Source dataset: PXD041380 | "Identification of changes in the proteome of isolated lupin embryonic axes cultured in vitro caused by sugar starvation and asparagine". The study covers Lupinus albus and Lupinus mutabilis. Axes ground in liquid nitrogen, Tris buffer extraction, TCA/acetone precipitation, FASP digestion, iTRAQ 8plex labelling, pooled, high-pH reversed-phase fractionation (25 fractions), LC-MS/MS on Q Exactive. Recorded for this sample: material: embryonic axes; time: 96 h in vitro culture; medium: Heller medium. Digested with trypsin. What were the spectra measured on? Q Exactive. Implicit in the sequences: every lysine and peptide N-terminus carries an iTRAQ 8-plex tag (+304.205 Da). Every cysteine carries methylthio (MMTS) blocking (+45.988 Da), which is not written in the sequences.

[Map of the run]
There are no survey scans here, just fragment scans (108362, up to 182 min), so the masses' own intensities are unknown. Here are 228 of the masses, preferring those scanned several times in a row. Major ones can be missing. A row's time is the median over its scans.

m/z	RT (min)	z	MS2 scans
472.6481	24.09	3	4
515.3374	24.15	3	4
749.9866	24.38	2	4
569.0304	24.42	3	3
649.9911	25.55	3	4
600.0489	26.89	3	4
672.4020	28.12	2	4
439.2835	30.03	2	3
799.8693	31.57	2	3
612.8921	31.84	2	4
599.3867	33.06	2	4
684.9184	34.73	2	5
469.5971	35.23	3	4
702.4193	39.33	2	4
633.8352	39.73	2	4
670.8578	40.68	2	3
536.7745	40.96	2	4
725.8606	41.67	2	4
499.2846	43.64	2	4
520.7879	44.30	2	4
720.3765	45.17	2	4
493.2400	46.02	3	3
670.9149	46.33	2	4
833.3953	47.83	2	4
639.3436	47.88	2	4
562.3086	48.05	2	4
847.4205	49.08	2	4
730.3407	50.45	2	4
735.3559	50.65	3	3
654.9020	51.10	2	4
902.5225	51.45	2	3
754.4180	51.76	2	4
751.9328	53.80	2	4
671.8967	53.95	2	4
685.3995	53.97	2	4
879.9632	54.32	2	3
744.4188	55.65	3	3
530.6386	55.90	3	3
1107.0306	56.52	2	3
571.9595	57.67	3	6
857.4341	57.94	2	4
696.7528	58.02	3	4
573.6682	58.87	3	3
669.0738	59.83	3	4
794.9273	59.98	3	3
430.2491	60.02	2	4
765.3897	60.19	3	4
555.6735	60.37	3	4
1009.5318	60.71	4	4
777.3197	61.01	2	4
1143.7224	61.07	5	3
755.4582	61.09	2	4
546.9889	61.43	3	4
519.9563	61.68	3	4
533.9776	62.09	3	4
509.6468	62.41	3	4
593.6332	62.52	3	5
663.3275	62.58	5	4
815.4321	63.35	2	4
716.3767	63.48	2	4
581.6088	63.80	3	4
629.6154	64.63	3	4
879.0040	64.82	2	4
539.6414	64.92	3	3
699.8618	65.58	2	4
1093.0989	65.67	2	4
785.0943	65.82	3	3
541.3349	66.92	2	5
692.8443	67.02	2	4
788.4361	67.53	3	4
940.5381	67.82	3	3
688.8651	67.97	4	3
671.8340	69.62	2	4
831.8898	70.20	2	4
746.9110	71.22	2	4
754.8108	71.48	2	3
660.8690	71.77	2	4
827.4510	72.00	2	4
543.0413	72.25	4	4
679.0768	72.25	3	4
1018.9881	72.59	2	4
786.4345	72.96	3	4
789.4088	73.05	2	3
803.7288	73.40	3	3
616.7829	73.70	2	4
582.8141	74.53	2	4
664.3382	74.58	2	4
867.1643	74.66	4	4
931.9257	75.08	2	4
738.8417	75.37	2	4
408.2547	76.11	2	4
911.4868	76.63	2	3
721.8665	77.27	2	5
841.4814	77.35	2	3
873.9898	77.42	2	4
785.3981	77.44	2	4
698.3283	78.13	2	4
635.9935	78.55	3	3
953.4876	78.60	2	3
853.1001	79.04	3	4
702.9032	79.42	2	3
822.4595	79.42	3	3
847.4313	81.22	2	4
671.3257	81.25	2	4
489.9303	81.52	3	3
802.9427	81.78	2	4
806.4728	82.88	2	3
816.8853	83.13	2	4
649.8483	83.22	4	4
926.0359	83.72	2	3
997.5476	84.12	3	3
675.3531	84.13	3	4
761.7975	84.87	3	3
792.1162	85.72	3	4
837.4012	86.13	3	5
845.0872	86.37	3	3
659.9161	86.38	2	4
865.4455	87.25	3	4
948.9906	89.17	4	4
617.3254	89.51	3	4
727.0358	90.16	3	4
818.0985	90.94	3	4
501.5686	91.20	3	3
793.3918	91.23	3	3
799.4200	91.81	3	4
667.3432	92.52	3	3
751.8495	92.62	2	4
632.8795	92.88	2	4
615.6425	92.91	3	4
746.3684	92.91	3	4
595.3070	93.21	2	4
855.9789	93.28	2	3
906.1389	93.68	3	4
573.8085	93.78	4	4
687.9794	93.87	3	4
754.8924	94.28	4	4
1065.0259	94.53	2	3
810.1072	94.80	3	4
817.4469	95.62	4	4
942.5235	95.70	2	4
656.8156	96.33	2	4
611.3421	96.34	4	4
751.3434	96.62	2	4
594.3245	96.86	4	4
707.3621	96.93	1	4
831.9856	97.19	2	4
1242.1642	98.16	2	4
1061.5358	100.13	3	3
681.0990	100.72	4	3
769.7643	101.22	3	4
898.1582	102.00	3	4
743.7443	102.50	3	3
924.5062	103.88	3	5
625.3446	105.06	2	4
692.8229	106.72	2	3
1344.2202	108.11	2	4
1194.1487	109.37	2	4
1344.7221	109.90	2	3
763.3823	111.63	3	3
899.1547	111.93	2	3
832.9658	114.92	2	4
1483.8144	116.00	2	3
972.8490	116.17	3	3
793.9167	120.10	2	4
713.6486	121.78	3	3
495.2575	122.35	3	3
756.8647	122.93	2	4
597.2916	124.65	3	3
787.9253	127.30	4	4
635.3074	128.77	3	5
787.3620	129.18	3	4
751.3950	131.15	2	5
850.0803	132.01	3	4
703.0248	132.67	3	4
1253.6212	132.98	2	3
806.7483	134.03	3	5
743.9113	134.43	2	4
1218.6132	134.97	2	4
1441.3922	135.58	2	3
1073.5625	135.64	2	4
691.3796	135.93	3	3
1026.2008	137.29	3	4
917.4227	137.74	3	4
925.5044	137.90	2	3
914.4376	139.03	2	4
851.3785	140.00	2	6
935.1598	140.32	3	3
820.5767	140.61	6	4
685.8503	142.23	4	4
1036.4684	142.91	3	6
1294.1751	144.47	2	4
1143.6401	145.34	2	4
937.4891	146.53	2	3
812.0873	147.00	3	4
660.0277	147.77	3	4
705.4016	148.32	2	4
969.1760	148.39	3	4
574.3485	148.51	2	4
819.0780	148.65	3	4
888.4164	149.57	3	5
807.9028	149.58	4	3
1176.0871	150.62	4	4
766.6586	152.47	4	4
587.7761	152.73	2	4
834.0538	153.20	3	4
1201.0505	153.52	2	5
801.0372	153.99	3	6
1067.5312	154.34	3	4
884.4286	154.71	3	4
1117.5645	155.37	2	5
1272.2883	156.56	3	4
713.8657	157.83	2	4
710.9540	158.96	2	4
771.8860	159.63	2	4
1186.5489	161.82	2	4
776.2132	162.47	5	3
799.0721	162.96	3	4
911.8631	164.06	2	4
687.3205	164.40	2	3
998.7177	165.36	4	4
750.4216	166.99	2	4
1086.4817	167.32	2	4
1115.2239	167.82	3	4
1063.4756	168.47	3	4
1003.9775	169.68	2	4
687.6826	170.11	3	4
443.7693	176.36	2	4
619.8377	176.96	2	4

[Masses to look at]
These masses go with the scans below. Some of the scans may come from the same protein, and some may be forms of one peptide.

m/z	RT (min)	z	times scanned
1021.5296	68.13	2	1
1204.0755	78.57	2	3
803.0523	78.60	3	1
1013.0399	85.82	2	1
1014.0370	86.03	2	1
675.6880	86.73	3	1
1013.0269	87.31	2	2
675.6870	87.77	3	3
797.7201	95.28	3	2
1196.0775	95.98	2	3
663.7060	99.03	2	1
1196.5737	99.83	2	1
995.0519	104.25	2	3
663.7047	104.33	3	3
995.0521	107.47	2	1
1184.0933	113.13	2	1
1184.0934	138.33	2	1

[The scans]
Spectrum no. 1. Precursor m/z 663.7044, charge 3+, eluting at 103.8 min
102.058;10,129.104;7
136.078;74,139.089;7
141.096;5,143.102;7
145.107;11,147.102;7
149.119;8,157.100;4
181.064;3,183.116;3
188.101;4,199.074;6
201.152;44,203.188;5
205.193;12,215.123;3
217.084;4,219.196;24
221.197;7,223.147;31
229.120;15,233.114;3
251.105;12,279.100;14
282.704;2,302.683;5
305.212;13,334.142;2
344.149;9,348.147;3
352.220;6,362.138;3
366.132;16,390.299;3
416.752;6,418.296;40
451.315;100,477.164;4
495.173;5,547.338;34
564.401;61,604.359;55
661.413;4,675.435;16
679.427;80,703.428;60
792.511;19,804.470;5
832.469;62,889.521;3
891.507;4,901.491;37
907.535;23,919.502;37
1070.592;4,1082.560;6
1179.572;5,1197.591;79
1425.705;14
Fragment assignments: 451.315 (y1 +K), 564.401 (y2 +L), 282.704 (y2++), 679.427 (y3 +D), 792.511 (y4 +I), 907.535 (y5 +D), 1070.592 (y6 +Y), 418.296 (b1 +L), 547.338 (b2 +E), 604.359 (b3 +G), 703.428 (b4 +V), 832.469 (b5 +E), 919.502 (b6 +S), 1082.560 (b7 +Y), 1197.591 (b8 +D), 1425.705 (b10 +ID), 661.413 (y3-H2O), 889.521 (y5-H2O), 901.491 (b6-H2O), 1179.572 (b8-H2O), 390.299 (a1), 675.435 (a4), 804.470 (a5), 891.507 (a6), 366.132 (internal-SYD), 495.173 (internal-ESYD), 305.212 (tag ion)
Top hit: LEGVESYDIDLK
Certainty: 99%
Protein: Putative heavy metal-associated domain, HMA (Lalb_Chr01g0010391, A0A6A4R6J4, Lupinus albus)

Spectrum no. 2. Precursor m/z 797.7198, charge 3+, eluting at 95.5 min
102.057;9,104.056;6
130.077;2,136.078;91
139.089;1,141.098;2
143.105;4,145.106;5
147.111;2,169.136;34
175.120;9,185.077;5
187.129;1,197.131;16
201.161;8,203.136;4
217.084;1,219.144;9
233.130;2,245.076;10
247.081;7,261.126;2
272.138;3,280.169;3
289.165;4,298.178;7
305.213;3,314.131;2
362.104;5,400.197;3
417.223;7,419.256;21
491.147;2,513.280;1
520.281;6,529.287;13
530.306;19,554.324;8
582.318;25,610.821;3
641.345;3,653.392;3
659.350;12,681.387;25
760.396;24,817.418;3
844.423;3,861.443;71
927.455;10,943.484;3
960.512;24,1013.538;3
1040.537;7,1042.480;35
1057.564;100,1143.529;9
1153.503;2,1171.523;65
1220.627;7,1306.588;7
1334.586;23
Fragment assignments: 175.120 (y1 +R), 289.165 (y2 +N), 417.223 (y3 +Q), 530.306 (y4 +L), 659.350 (y5 +E), 760.396 (y6 +T), 861.443 (y7 +T), 960.512 (y8 +V), 1057.564 (y9 +P), 529.287 (y9++), 1220.627 (y10 +Y), 610.821 (y10++), 419.256 (b1 +N), 582.318 (b2 +Y), 681.387 (b3 +V), 927.455 (b5 +DM), 1042.480 (b6 +D), 1171.523 (b7 +E), 1334.586 (b8 +Y), 272.138 (y2-NH3), 400.197 (y3-NH3), 513.280 (y4-NH3), 641.345 (y5-H2O), 844.423 (y7-NH3), 943.484 (y8-NH3), 1040.537 (y9-NH3), 520.281 (y9-H2O++), 1153.503 (b7-H2O), 554.324 (a2), 653.392 (a3), 1143.529 (a7), 1306.588 (a8), 197.131 (internal-PV), 217.084 (internal-DE-CO), 233.130 (internal-YP-CO), 245.076 (internal-DE), 261.126 (internal-YP), 298.178 (internal-PVT), 362.104 (internal-DMD), 491.147 (internal-DMDE), 136.078 (imm Y), 305.213 (tag ion)
Top hit: NYVDMDEYPVTTELQNR
Certainty: 99%
Protein: Glutamate decarboxylase (Lalb_Chr18g0053681, A0A6A4P6U3, Lupinus albus)

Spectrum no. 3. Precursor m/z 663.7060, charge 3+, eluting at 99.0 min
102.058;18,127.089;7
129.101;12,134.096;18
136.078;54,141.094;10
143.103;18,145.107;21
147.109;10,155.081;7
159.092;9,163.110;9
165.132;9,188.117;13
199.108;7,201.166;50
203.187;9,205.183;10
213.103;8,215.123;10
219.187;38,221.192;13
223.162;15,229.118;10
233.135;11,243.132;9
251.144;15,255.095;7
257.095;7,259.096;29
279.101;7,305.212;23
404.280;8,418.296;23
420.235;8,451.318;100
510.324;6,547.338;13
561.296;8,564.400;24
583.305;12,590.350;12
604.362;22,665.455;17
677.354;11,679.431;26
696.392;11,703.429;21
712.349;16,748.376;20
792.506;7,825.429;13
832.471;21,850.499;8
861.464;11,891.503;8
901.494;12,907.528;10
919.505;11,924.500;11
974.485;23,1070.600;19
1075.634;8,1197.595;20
Same precursor as scan 1, but 5 min earlier. Recurring here: scan 1's b6, b8, y1, y2, y3, y4, y5 and y6.
Fragment assignments: 451.318 (y1 +K), 564.400 (y2 +L), 679.431 (y3 +D), 792.506 (y4 +I), 907.528 (y5 +D), 1070.600 (y6 +Y), 418.296 (b1 +L), 547.338 (b2 +E), 604.362 (b3 +G), 703.429 (b4 +V), 832.471 (b5 +E), 919.505 (b6 +S), 1197.595 (b8 +YD), 901.494 (b6-H2O), 891.503 (a6), 136.078 (imm Y), 305.212 (tag ion)
Top hit: LEGVESYDIDLK
Certainty: 99%
Protein: Putative heavy metal-associated domain, HMA (Lalb_Chr01g0010391, A0A6A4R6J4, Lupinus albus)

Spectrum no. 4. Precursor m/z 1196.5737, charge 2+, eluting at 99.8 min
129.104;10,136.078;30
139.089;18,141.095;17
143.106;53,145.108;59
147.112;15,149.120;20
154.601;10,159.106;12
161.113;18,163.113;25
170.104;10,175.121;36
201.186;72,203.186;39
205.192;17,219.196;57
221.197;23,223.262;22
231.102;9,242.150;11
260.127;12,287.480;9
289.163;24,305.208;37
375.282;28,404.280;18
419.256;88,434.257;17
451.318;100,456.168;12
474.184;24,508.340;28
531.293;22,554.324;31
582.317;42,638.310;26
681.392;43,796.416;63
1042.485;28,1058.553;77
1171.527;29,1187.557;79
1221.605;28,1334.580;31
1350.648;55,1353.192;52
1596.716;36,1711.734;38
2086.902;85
Against scan 2, this peptide measures about 1.00 Da heavier. Shared peaks include that scan's b1, b2, b3, b6, b7, b8, y1 and y2. Shifted by that mass: that scan's y4 to 531.293, y9 to 1058.553, y10 to 1221.605.
Fragment assignments: 175.121 (y1 +R), 289.163 (y2 +N), 531.293 (y4 +LQ[Deamidated]), 1058.553 (y9), 1221.605 (y10 +Y), 1350.648 (y11 +E), 1596.716 (y13 +MD), 1711.734 (y14 +D), 419.256 (b1 +N), 582.317 (b2 +Y), 681.392 (b3 +V), 796.416 (b4 +D), 1042.485 (b6 +MD), 1171.527 (b7 +E), 1334.580 (b8 +Y), 554.324 (a2), 1187.557 (precursor-H2O++), 136.078 (imm Y)
Top hit: NYVDMDEYPVTTELQ[Deamidated]NR
Certainty: 80%
Alternative assignments: NYVDMDEYPVTTELQN[Deamidated]R, 20%
Too few site-determining ions to place the modification firmly.
Protein: Glutamate decarboxylase (Lalb_Chr18g0053681, A0A6A4P6U3, Lupinus albus)

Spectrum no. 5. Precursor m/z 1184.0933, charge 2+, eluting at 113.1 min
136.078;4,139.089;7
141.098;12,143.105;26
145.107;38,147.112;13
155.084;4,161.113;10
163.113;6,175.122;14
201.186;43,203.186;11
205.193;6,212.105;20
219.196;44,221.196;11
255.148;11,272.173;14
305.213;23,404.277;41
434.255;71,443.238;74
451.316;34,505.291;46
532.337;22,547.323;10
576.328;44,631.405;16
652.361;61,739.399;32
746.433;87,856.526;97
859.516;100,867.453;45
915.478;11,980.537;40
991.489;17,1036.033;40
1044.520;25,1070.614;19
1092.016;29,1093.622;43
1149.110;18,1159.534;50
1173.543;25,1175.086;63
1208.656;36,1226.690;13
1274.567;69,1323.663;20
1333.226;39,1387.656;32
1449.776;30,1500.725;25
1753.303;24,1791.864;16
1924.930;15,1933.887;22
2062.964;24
Fragment assignments: 175.122 (y1 +R), 272.173 (y2 +P), 443.238 (y4 +GN), 915.478 (y8), 1044.520 (y9 +E), 1159.534 (y10 +D), 1274.567 (y11 +N[Deamidated]), 1387.656 (y12 +I), 1500.725 (y13 +I), 1791.864 (y15 +YQ), 434.255 (b1 +E), 505.291 (b2 +A), 576.328 (b3 +A), 739.399 (b4 +Y), 867.453 (b5 +Q), 980.537 (b6 +I), 1093.622 (b7 +I), 1208.656 (b8 +N[Deamidated]), 1323.663 (b9 +D), 1924.930 (b14), 255.148 (y2-NH3), 1175.086 (precursor-H2O++), 212.105 (internal-NP), 136.078 (imm Y), 305.213 (tag ion)
Top hit: EAAYQIIN[Deamidated]DELMLDGNPR
Certainty: 99%
Protein: Glutamate decarboxylase (Lalb_Chr18g0053681, A0A6A4P6U3, Lupinus albus)

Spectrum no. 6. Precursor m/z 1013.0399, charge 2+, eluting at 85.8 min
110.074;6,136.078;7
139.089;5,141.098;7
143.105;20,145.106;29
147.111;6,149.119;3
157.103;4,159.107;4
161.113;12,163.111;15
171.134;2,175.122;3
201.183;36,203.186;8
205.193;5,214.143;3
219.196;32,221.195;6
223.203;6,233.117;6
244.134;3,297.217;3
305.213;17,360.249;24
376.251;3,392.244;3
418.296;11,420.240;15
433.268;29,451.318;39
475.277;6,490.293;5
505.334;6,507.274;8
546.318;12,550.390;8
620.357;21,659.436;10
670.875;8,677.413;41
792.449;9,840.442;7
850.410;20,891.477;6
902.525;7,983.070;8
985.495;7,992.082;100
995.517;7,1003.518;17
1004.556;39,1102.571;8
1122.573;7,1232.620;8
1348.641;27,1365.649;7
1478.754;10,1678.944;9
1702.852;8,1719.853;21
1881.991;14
Fragment assignments: 451.318 (y1 +K), 677.413 (y3 +PE), 792.449 (y4 +N[Deamidated]), 418.296 (b1 +L), 505.334 (b2 +S), 620.357 (b3 +D), 840.442 (b5 +GY), 1003.518 (b6 +Y), 1102.571 (b7 +V), 1348.641 (b9 +MN[Deamidated]), 1004.556 (y6-H2O), 985.495 (b6-H2O), 136.078 (imm Y), 305.213 (tag ion)
Top hit: LSDGYYVMN[Deamidated]PEK
Certainty: 85%
Alternative assignments: LSDGYYVMNPEK isolated at M+1, 5%
Either deamidation, or the instrument picked a heavier isotope.
Protein: Glutamate decarboxylase (Lalb_Chr18g0053681, A0A6A4P6U3, Lupinus albus)

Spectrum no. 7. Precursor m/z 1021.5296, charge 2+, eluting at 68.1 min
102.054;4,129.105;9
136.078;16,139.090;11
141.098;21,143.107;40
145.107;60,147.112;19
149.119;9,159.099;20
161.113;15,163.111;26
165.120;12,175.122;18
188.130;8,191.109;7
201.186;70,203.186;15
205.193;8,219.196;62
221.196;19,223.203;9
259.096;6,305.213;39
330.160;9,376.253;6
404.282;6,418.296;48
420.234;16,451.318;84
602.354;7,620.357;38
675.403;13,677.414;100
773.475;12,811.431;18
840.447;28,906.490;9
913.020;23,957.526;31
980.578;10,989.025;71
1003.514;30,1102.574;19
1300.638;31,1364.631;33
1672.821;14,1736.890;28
Fragment assignments: 451.318 (y1 +K), 677.414 (y3 +PE), 418.296 (b1 +L), 620.357 (b3 +SD), 840.447 (b5 +GY), 1003.514 (b6 +Y), 1102.574 (b7 +V), 1364.631 (b9 +M[Oxidation]N[Deamidated]), 602.354 (b3-H2O), 1300.638 (b9-CH4SO), 989.025 (precursor-CH4SO++), 102.054 (imm E), 136.078 (imm Y), 305.213 (tag ion)
Top hit: LSDGYYVM[Oxidation]N[Deamidated]PEK isolated at M+1
Certainty: 85%
Alternative assignments: LSDGYYVM[Oxidation]NPEK isolated at M+2, 5%
Either deamidation, or the instrument picked a heavier isotope.
Protein: Glutamate decarboxylase (Lalb_Chr18g0053681, A0A6A4P6U3, Lupinus albus)

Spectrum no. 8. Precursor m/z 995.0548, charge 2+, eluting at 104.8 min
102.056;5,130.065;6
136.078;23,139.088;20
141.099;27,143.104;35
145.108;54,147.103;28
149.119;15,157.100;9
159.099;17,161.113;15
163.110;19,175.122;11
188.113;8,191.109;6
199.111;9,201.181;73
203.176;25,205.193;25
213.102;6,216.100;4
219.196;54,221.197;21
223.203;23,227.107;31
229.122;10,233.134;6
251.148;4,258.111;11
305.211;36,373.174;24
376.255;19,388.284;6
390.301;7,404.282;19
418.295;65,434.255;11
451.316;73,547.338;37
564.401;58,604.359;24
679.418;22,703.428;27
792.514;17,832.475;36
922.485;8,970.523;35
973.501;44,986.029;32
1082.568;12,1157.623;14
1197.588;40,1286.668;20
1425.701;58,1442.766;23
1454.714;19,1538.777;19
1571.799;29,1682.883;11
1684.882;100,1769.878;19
The same neutral mass as scan 3, at another charge, but 6 min later. Shared peaks include scan 3's b3, b4, b5, b8, y1, y2, y3 and y4.
Fragment assignments: 451.316 (y1 +K), 564.401 (y2 +L), 679.418 (y3 +D), 792.514 (y4 +I), 1157.623 (y7 +SYD), 1286.668 (y8 +E), 1442.766 (y10 +GV), 1571.799 (y11 +E), 418.295 (b1 +L), 547.338 (b2 +E), 604.359 (b3 +G), 703.428 (b4 +V), 832.475 (b5 +E), 1082.568 (b7 +SY), 1197.588 (b8 +D), 1425.701 (b10 +ID), 1538.777 (b11 +L), 390.301 (a1), 373.174 (internal-GVES), 102.056 (imm E), 136.078 (imm Y), 305.211 (tag ion)
Top hit: LEGVESYDIDLK
Certainty: 99%
Protein: Putative heavy metal-associated domain, HMA (Lalb_Chr01g0010391, A0A6A4R6J4, Lupinus albus)

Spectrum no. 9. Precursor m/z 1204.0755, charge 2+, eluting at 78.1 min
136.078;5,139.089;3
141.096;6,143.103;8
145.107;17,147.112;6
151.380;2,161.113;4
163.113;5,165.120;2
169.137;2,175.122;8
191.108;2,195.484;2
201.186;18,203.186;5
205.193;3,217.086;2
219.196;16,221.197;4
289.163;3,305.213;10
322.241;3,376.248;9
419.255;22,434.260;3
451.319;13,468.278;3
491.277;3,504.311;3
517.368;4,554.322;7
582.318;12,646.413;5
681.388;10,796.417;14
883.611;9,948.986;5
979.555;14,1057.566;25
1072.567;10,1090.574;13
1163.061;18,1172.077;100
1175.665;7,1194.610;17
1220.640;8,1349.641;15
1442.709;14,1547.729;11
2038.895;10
Against scan 2, this peptide measures about 16.00 Da heavier. Recurring here: scan 2's b1, b2, b3, y1, y2, y9 and y10.
Fragment assignments: 175.122 (y1 +R), 289.163 (y2 +N), 1057.566 (y9), 1220.640 (y10 +Y), 419.255 (b1 +N), 582.318 (b2 +Y), 681.388 (b3 +V), 796.417 (b4 +D), 1547.729 (y13-CH4SO), 554.322 (a2), 1172.077 (precursor-CH4SO++), 136.078 (imm Y), 305.213 (tag ion)
Top hit: NYVDM[Oxidation]DEYPVTTELQNR
Certainty: 99%
Protein: Glutamate decarboxylase (Lalb_Chr18g0053681, A0A6A4P6U3, Lupinus albus)

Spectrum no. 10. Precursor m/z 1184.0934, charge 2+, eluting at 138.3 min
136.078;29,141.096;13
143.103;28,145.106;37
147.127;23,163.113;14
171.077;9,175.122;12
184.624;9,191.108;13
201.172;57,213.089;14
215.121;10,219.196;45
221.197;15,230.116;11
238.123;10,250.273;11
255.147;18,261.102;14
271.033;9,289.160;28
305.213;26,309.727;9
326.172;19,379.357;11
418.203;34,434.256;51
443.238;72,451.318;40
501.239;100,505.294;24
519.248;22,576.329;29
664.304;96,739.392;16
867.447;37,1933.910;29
Same precursor as scan 5, but 25 min later. Recurring here: scan 5's b1, b2, b3, b4, b5, y1 and y4.
Fragment assignments: 175.122 (y1 +R), 443.238 (y4 +GNP), 1933.910 (y17), 434.256 (b1 +E), 505.294 (b2 +A), 576.329 (b3 +A), 739.392 (b4 +Y), 867.447 (b5 +Q), 255.147 (y2-NH3), 136.078 (imm Y), 305.213 (tag ion)
Top hit: EAAYQIIN[Deamidated]DELMLDGNPR
Certainty: 80%
Alternative assignments: EAAYQIINDELMLDGNPR isolated at M+1, 5%; other, 15%
Either deamidation, or the instrument picked a heavier isotope.
Protein: Glutamate decarboxylase (Lalb_Chr18g0053681, A0A6A4P6U3, Lupinus albus)

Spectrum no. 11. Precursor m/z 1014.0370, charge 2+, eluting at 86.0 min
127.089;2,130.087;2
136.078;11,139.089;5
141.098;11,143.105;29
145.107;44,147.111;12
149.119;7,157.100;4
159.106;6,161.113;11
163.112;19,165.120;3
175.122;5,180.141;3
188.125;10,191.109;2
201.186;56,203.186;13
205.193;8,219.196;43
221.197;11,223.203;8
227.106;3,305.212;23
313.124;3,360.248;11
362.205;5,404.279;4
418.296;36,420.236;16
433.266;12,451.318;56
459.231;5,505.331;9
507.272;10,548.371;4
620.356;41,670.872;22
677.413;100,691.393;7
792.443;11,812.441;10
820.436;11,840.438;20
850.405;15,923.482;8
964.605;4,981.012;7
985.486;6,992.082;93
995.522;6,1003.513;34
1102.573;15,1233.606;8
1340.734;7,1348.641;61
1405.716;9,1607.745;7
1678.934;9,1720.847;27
Fragment assignments: 451.318 (y1 +K), 677.413 (y3 +PE), 792.443 (y4 +N[Deamidated]), 923.482 (y5 +M), 1405.716 (y9), 1607.745 (y11 +SD), 418.296 (b1 +L), 505.331 (b2 +S), 620.356 (b3 +D), 840.438 (b5 +GY), 1003.513 (b6 +Y), 1102.573 (b7 +V), 1233.606 (b8 +M), 1348.641 (b9 +N[Deamidated]), 985.486 (b6-H2O), 812.441 (a5), 136.078 (imm Y), 305.212 (tag ion)
Top hit: LSDGYYVMN[Deamidated]PEK isolated at M+2
Certainty: 90%
Protein: Glutamate decarboxylase (Lalb_Chr18g0053681, A0A6A4P6U3, Lupinus albus)

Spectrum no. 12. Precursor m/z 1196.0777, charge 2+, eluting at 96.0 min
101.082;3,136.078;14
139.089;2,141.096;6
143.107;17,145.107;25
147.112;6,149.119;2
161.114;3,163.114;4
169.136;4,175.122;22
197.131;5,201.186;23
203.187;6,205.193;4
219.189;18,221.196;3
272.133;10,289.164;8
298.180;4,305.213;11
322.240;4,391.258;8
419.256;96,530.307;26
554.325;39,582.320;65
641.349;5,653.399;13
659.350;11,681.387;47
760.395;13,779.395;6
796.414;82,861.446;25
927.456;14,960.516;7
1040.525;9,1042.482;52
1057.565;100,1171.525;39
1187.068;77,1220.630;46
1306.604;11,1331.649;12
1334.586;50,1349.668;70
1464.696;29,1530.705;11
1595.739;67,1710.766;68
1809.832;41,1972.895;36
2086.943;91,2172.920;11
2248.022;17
Same neutral mass as scan 2, in a different charge state and at about the same time. Shared peaks include scan 2's y2, y4, y5, y6, y7, y8, y9 and y10.
Fragment assignments: 175.122 (y1 +R), 289.164 (y2 +N), 530.307 (y4 +LQ), 659.350 (y5 +E), 760.395 (y6 +T), 861.446 (y7 +T), 960.516 (y8 +V), 1057.565 (y9 +P), 1220.630 (y10 +Y), 1349.668 (y11 +E), 1464.696 (y12 +D), 1595.739 (y13 +M), 1710.766 (y14 +D), 1809.832 (y15 +V), 1972.895 (y16 +Y), 419.256 (b1 +N), 582.320 (b2 +Y), 681.387 (b3 +V), 796.414 (b4 +D), 927.456 (b5 +M), 1042.482 (b6 +D), 1171.525 (b7 +E), 1334.586 (b8 +Y), 1530.705 (b10 +PV), 272.133 (y2-NH3), 1331.649 (y11-H2O), 779.395 (b4-NH3), 391.258 (a1), 554.325 (a2), 653.399 (a3), 1187.068 (precursor-H2O++), 641.349 (internal-PVTTEL), 136.078 (imm Y), 305.213 (tag ion)
Top hit: NYVDMDEYPVTTELQNR
Certainty: 99%
Protein: Glutamate decarboxylase (Lalb_Chr18g0053681, A0A6A4P6U3, Lupinus albus)

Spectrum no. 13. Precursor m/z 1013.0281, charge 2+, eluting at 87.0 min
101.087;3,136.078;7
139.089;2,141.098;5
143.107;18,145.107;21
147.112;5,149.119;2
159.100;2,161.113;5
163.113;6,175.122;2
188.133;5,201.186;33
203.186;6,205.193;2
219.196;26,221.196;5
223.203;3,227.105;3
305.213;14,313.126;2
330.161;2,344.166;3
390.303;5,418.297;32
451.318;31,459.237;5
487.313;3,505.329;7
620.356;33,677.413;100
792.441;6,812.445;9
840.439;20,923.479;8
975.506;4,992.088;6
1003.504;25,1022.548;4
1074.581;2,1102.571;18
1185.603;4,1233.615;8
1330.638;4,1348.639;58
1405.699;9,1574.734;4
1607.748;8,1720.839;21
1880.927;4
Same precursor as scan 6. The peaks in common include scan 6's b3, b5, b6, b7, b9, y1, y3 and y4.
Fragment assignments: 451.318 (y1 +K), 677.413 (y3 +PE), 792.441 (y4 +N[Deamidated]), 923.479 (y5 +M), 1022.548 (y6 +V), 1185.603 (y7 +Y), 1405.699 (y9 +GY), 1607.748 (y11 +SD), 418.297 (b1 +L), 505.329 (b2 +S), 620.356 (b3 +D), 840.439 (b5 +GY), 1003.504 (b6 +Y), 1102.571 (b7 +V), 1233.615 (b8 +M), 1348.639 (b9 +N[Deamidated]), 1574.734 (b11 +PE), 1330.638 (b9-H2O), 390.303 (a1), 812.445 (a5), 975.506 (a6), 1074.581 (a7), 227.105 (internal-PE), 136.078 (imm Y), 305.213 (tag ion)
Top hit: LSDGYYVMN[Deamidated]PEK
Certainty: 99%
Protein: Glutamate decarboxylase (Lalb_Chr18g0053681, A0A6A4P6U3, Lupinus albus)

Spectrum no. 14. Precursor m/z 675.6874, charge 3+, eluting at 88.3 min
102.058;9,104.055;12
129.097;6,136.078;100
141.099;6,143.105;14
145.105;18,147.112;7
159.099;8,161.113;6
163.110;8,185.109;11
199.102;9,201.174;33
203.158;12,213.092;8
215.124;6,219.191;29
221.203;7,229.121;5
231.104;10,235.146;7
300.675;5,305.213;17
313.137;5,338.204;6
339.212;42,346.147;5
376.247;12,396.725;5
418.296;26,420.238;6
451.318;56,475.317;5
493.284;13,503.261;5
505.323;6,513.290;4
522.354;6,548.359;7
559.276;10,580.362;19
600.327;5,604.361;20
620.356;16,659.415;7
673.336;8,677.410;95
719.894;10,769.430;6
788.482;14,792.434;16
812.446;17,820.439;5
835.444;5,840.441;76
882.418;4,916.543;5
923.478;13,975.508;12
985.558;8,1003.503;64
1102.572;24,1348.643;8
The same neutral mass as scan 13, at another charge. Shared peaks include that scan's b5, b6, b7, b9, y1, y3, y4 and y5.
Fragment assignments: 451.318 (y1 +K), 580.362 (y2 +E), 677.410 (y3 +P), 339.212 (y3++), 792.434 (y4 +N[Deamidated]), 396.725 (y4++), 923.478 (y5 +M), 418.296 (b1 +L), 505.323 (b2 +S), 620.356 (b3 +D), 840.441 (b5 +GY), 1003.503 (b6 +Y), 1102.572 (b7 +V), 1348.643 (b9 +MN[Deamidated]), 503.261 (y6-NH3++), 812.446 (a5), 975.508 (a6), 104.055 (imm M), 136.078 (imm Y), 305.213 (tag ion)
Top hit: LSDGYYVMN[Deamidated]PEK
Certainty: 99%
Protein: Glutamate decarboxylase (Lalb_Chr18g0053681, A0A6A4P6U3, Lupinus albus)

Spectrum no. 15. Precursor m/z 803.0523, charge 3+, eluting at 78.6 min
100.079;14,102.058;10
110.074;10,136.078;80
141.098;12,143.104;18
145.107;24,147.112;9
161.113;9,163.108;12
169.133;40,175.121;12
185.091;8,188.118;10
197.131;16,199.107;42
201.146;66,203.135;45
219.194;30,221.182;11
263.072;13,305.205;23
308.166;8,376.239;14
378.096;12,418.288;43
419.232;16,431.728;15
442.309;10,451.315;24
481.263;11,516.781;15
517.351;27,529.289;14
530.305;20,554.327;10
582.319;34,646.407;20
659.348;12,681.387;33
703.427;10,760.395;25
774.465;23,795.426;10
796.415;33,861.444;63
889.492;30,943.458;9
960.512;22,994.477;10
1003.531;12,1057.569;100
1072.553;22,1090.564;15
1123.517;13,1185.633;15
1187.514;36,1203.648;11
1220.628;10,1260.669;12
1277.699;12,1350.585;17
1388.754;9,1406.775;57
Same neutral mass as scan 9, at another charge. The peaks in common include that scan's b2, b3, b4, y1, y9 and y10.
Fragment assignments: 175.121 (y1 +R), 530.305 (y4 +LQN), 659.348 (y5 +E), 760.395 (y6 +T), 861.444 (y7 +T), 960.512 (y8 +V), 1057.569 (y9 +P), 529.289 (y9++), 1220.628 (y10 +Y), 582.319 (b2 +NY), 681.387 (b3 +V), 796.415 (b4 +D), 943.458 (b5 +M[Oxidation]), 1187.514 (b7 +DE), 1350.585 (b8 +Y), 994.477 (b6-CH4SO), 1123.517 (b7-CH4SO), 554.327 (a2), 378.096 (internal-DM[Oxidation]D), 136.078 (imm Y)
Top hit: NYVDM[Oxidation]DEYPVTTELQNR
Certainty: 99%
Protein: Glutamate decarboxylase (Lalb_Chr18g0053681, A0A6A4P6U3, Lupinus albus)

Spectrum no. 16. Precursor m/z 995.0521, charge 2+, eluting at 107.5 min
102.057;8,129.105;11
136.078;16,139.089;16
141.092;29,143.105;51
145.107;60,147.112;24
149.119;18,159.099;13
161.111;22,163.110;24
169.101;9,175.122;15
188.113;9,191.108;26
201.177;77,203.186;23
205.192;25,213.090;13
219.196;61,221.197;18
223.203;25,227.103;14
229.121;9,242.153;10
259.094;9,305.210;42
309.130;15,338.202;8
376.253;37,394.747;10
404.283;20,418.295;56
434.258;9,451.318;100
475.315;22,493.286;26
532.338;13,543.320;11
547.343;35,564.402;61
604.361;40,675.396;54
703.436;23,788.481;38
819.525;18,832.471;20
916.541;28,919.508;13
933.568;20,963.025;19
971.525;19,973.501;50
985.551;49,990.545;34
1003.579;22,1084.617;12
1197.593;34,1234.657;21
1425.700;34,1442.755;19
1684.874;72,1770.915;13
Same neutral mass as scan 1, at another charge, but 4 min later. Shared peaks include that scan's b3, b4, b5, b6, b8, b10, y1 and y2.
Fragment assignments: 451.318 (y1 +K), 564.402 (y2 +L), 1442.755 (y10), 418.295 (b1 +L), 547.343 (b2 +E), 604.361 (b3 +G), 703.436 (b4 +V), 832.471 (b5 +E), 919.508 (b6 +S), 1197.593 (b8 +YD), 1425.700 (b10 +ID), 136.078 (imm Y), 305.210 (tag ion)
Top hit: LEGVESYDIDLK
Certainty: 99%
Protein: Putative heavy metal-associated domain, HMA (Lalb_Chr01g0010391, A0A6A4R6J4, Lupinus albus)

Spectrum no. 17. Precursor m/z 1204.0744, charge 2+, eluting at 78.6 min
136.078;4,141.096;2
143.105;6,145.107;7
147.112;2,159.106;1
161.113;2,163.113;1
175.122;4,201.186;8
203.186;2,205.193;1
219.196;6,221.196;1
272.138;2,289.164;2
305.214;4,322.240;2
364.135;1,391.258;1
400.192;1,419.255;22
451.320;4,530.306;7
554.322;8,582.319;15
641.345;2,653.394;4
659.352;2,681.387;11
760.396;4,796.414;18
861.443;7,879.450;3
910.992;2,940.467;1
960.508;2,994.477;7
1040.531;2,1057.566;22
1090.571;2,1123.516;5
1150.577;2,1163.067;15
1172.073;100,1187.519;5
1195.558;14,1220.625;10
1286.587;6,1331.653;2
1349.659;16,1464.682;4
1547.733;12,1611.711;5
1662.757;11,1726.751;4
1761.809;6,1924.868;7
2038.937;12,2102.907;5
The same neutral mass as scan 15, in a different charge state and at about the same time. The peaks in common include scan 15's y1, y4, y5, y6, y7, y8, y9 and y10.
Fragment assignments: 175.122 (y1 +R), 289.164 (y2 +N), 530.306 (y4 +LQ), 659.352 (y5 +E), 760.396 (y6 +T), 861.443 (y7 +T), 960.508 (y8 +V), 1057.566 (y9 +P), 1220.625 (y10 +Y), 1349.659 (y11 +E), 1464.682 (y12 +D), 1611.711 (y13 +M[Oxidation]), 1726.751 (y14 +D), 419.255 (b1 +N), 582.319 (b2 +Y), 681.387 (b3 +V), 796.414 (b4 +D), 1187.519 (b7 +M[Oxidation]DE), 272.138 (y2-NH3), 400.192 (y3-NH3), 641.345 (y5-H2O), 1040.531 (y9-NH3), 1331.653 (y11-H2O), 1547.733 (y13-CH4SO), 1662.757 (y14-CH4SO), 879.450 (b5-CH4SO), 994.477 (b6-CH4SO), 1123.516 (b7-CH4SO), 1286.587 (b8-CH4SO), 391.258 (a1), 554.322 (a2), 653.394 (a3), 1172.073 (precursor-CH4SO++), 1195.558 (precursor-NH3++), 136.078 (imm Y), 305.214 (tag ion)
Top hit: NYVDM[Oxidation]DEYPVTTELQNR
Certainty: 99%
Protein: Glutamate decarboxylase (Lalb_Chr18g0053681, A0A6A4P6U3, Lupinus albus)

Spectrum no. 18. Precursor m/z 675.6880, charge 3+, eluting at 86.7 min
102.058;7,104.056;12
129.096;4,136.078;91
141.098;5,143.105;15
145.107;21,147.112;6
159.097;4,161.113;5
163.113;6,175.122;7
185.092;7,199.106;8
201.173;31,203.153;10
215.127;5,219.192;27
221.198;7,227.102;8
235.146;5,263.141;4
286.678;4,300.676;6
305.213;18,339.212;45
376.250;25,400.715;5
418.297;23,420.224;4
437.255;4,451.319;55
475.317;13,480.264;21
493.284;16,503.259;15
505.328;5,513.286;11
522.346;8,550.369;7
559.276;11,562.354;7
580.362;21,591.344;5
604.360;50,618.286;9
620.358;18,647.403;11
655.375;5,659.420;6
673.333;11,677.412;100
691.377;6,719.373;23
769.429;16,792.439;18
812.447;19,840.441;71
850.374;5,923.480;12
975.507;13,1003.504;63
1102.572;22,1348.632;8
Same neutral mass as scan 13, at another charge and at about the same time. Recurring here: that scan's b5, b6, b7, b9, y1, y3, y4 and y5.
Fragment assignments: 451.319 (y1 +K), 580.362 (y2 +E), 677.412 (y3 +P), 339.212 (y3++), 792.439 (y4 +N[Deamidated]), 923.480 (y5 +M), 418.297 (b1 +L), 505.328 (b2 +S), 620.358 (b3 +D), 840.441 (b5 +GY), 1003.504 (b6 +Y), 1102.572 (b7 +V), 1348.632 (b9 +MN[Deamidated]), 562.354 (y2-H2O), 503.259 (y6-NH3++), 812.447 (a5), 975.507 (a6), 199.106 (internal-PE-CO), 227.102 (internal-PE), 235.146 (internal-YV-CO), 263.141 (internal-YV), 136.078 (imm Y), 305.213 (tag ion)
Top hit: LSDGYYVMN[Deamidated]PEK
Certainty: 99%
Protein: Glutamate decarboxylase (Lalb_Chr18g0053681, A0A6A4P6U3, Lupinus albus)

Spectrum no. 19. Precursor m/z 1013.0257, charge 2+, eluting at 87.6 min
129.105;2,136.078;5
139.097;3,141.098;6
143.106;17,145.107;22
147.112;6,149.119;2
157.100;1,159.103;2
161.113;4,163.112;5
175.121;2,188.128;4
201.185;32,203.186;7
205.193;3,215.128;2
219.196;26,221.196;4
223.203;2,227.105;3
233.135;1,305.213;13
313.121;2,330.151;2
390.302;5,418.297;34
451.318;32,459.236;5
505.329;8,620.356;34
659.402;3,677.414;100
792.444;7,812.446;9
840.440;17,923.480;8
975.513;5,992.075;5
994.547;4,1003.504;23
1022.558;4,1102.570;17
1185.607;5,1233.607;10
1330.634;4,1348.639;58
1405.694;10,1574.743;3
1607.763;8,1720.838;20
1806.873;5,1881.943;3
Same neutral mass as scan 14, in a different charge state. The peaks in common include that scan's b5, b6, b7, b9, y1, y3, y4 and y5.
Fragment assignments: 451.318 (y1 +K), 677.414 (y3 +PE), 792.444 (y4 +N[Deamidated]), 923.480 (y5 +M), 1022.558 (y6 +V), 1185.607 (y7 +Y), 1405.694 (y9 +GY), 1607.763 (y11 +SD), 418.297 (b1 +L), 505.329 (b2 +S), 620.356 (b3 +D), 840.440 (b5 +GY), 1003.504 (b6 +Y), 1102.570 (b7 +V), 1233.607 (b8 +M), 1348.639 (b9 +N[Deamidated]), 1574.743 (b11 +PE), 659.402 (y3-H2O), 1330.634 (b9-H2O), 390.302 (a1), 812.446 (a5), 975.513 (a6), 227.105 (internal-PE), 136.078 (imm Y), 305.213 (tag ion)
Top hit: LSDGYYVMN[Deamidated]PEK
Certainty: 99%
Protein: Glutamate decarboxylase (Lalb_Chr18g0053681, A0A6A4P6U3, Lupinus albus)

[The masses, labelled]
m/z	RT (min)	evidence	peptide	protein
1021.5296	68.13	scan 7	LSDGYYVM[Oxidation]N[Deamidated]PEK isolated at M+1	Glutamate decarboxylase (A0A6A4P6U3)
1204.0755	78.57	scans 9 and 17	NYVDM[Oxidation]DEYPVTTELQNR	Glutamate decarboxylase (A0A6A4P6U3)
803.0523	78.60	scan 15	NYVDM[Oxidation]DEYPVTTELQNR	Glutamate decarboxylase (A0A6A4P6U3)
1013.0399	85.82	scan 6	LSDGYYVMN[Deamidated]PEK	Glutamate decarboxylase (A0A6A4P6U3)
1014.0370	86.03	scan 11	LSDGYYVMN[Deamidated]PEK isolated at M+2	Glutamate decarboxylase (A0A6A4P6U3)
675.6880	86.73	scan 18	LSDGYYVMN[Deamidated]PEK	Glutamate decarboxylase (A0A6A4P6U3)
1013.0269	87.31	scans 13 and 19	LSDGYYVMN[Deamidated]PEK	Glutamate decarboxylase (A0A6A4P6U3)
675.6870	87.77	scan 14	LSDGYYVMN[Deamidated]PEK	Glutamate decarboxylase (A0A6A4P6U3)
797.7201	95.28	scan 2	NYVDMDEYPVTTELQNR	Glutamate decarboxylase (A0A6A4P6U3)
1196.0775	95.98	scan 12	NYVDMDEYPVTTELQNR	Glutamate decarboxylase (A0A6A4P6U3)
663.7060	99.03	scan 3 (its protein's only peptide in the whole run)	LEGVESYDIDLK	Putative heavy metal-associated domain, HMA (A0A6A4R6J4) (rests on one peptide)
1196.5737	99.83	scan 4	NYVDMDEYPVTTELQ[Deamidated]NR (site uncertain)	Glutamate decarboxylase (A0A6A4P6U3)
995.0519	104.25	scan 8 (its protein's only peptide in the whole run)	LEGVESYDIDLK	Putative heavy metal-associated domain, HMA (A0A6A4R6J4) (rests on one peptide)
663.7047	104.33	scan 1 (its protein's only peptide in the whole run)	LEGVESYDIDLK	Putative heavy metal-associated domain, HMA (A0A6A4R6J4) (rests on one peptide)
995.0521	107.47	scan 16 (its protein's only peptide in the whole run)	LEGVESYDIDLK	Putative heavy metal-associated domain, HMA (A0A6A4R6J4) (rests on one peptide)
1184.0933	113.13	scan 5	EAAYQIIN[Deamidated]DELMLDGNPR	Glutamate decarboxylase (A0A6A4P6U3)
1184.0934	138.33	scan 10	EAAYQIIN[Deamidated]DELMLDGNPR (uncertain)	Glutamate decarboxylase (A0A6A4P6U3)

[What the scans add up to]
- Scans 2, 4, 5, 6, 7, 9, 10, 11, 12, 13, 14, 15, 17, 18 and 19: 3 peptides of Glutamate decarboxylase (Lalb_Chr18g0053681, A0A6A4P6U3, Lupinus albus). These scans cover residues 40-57, 83-99 and 183-194 of its 503 residues.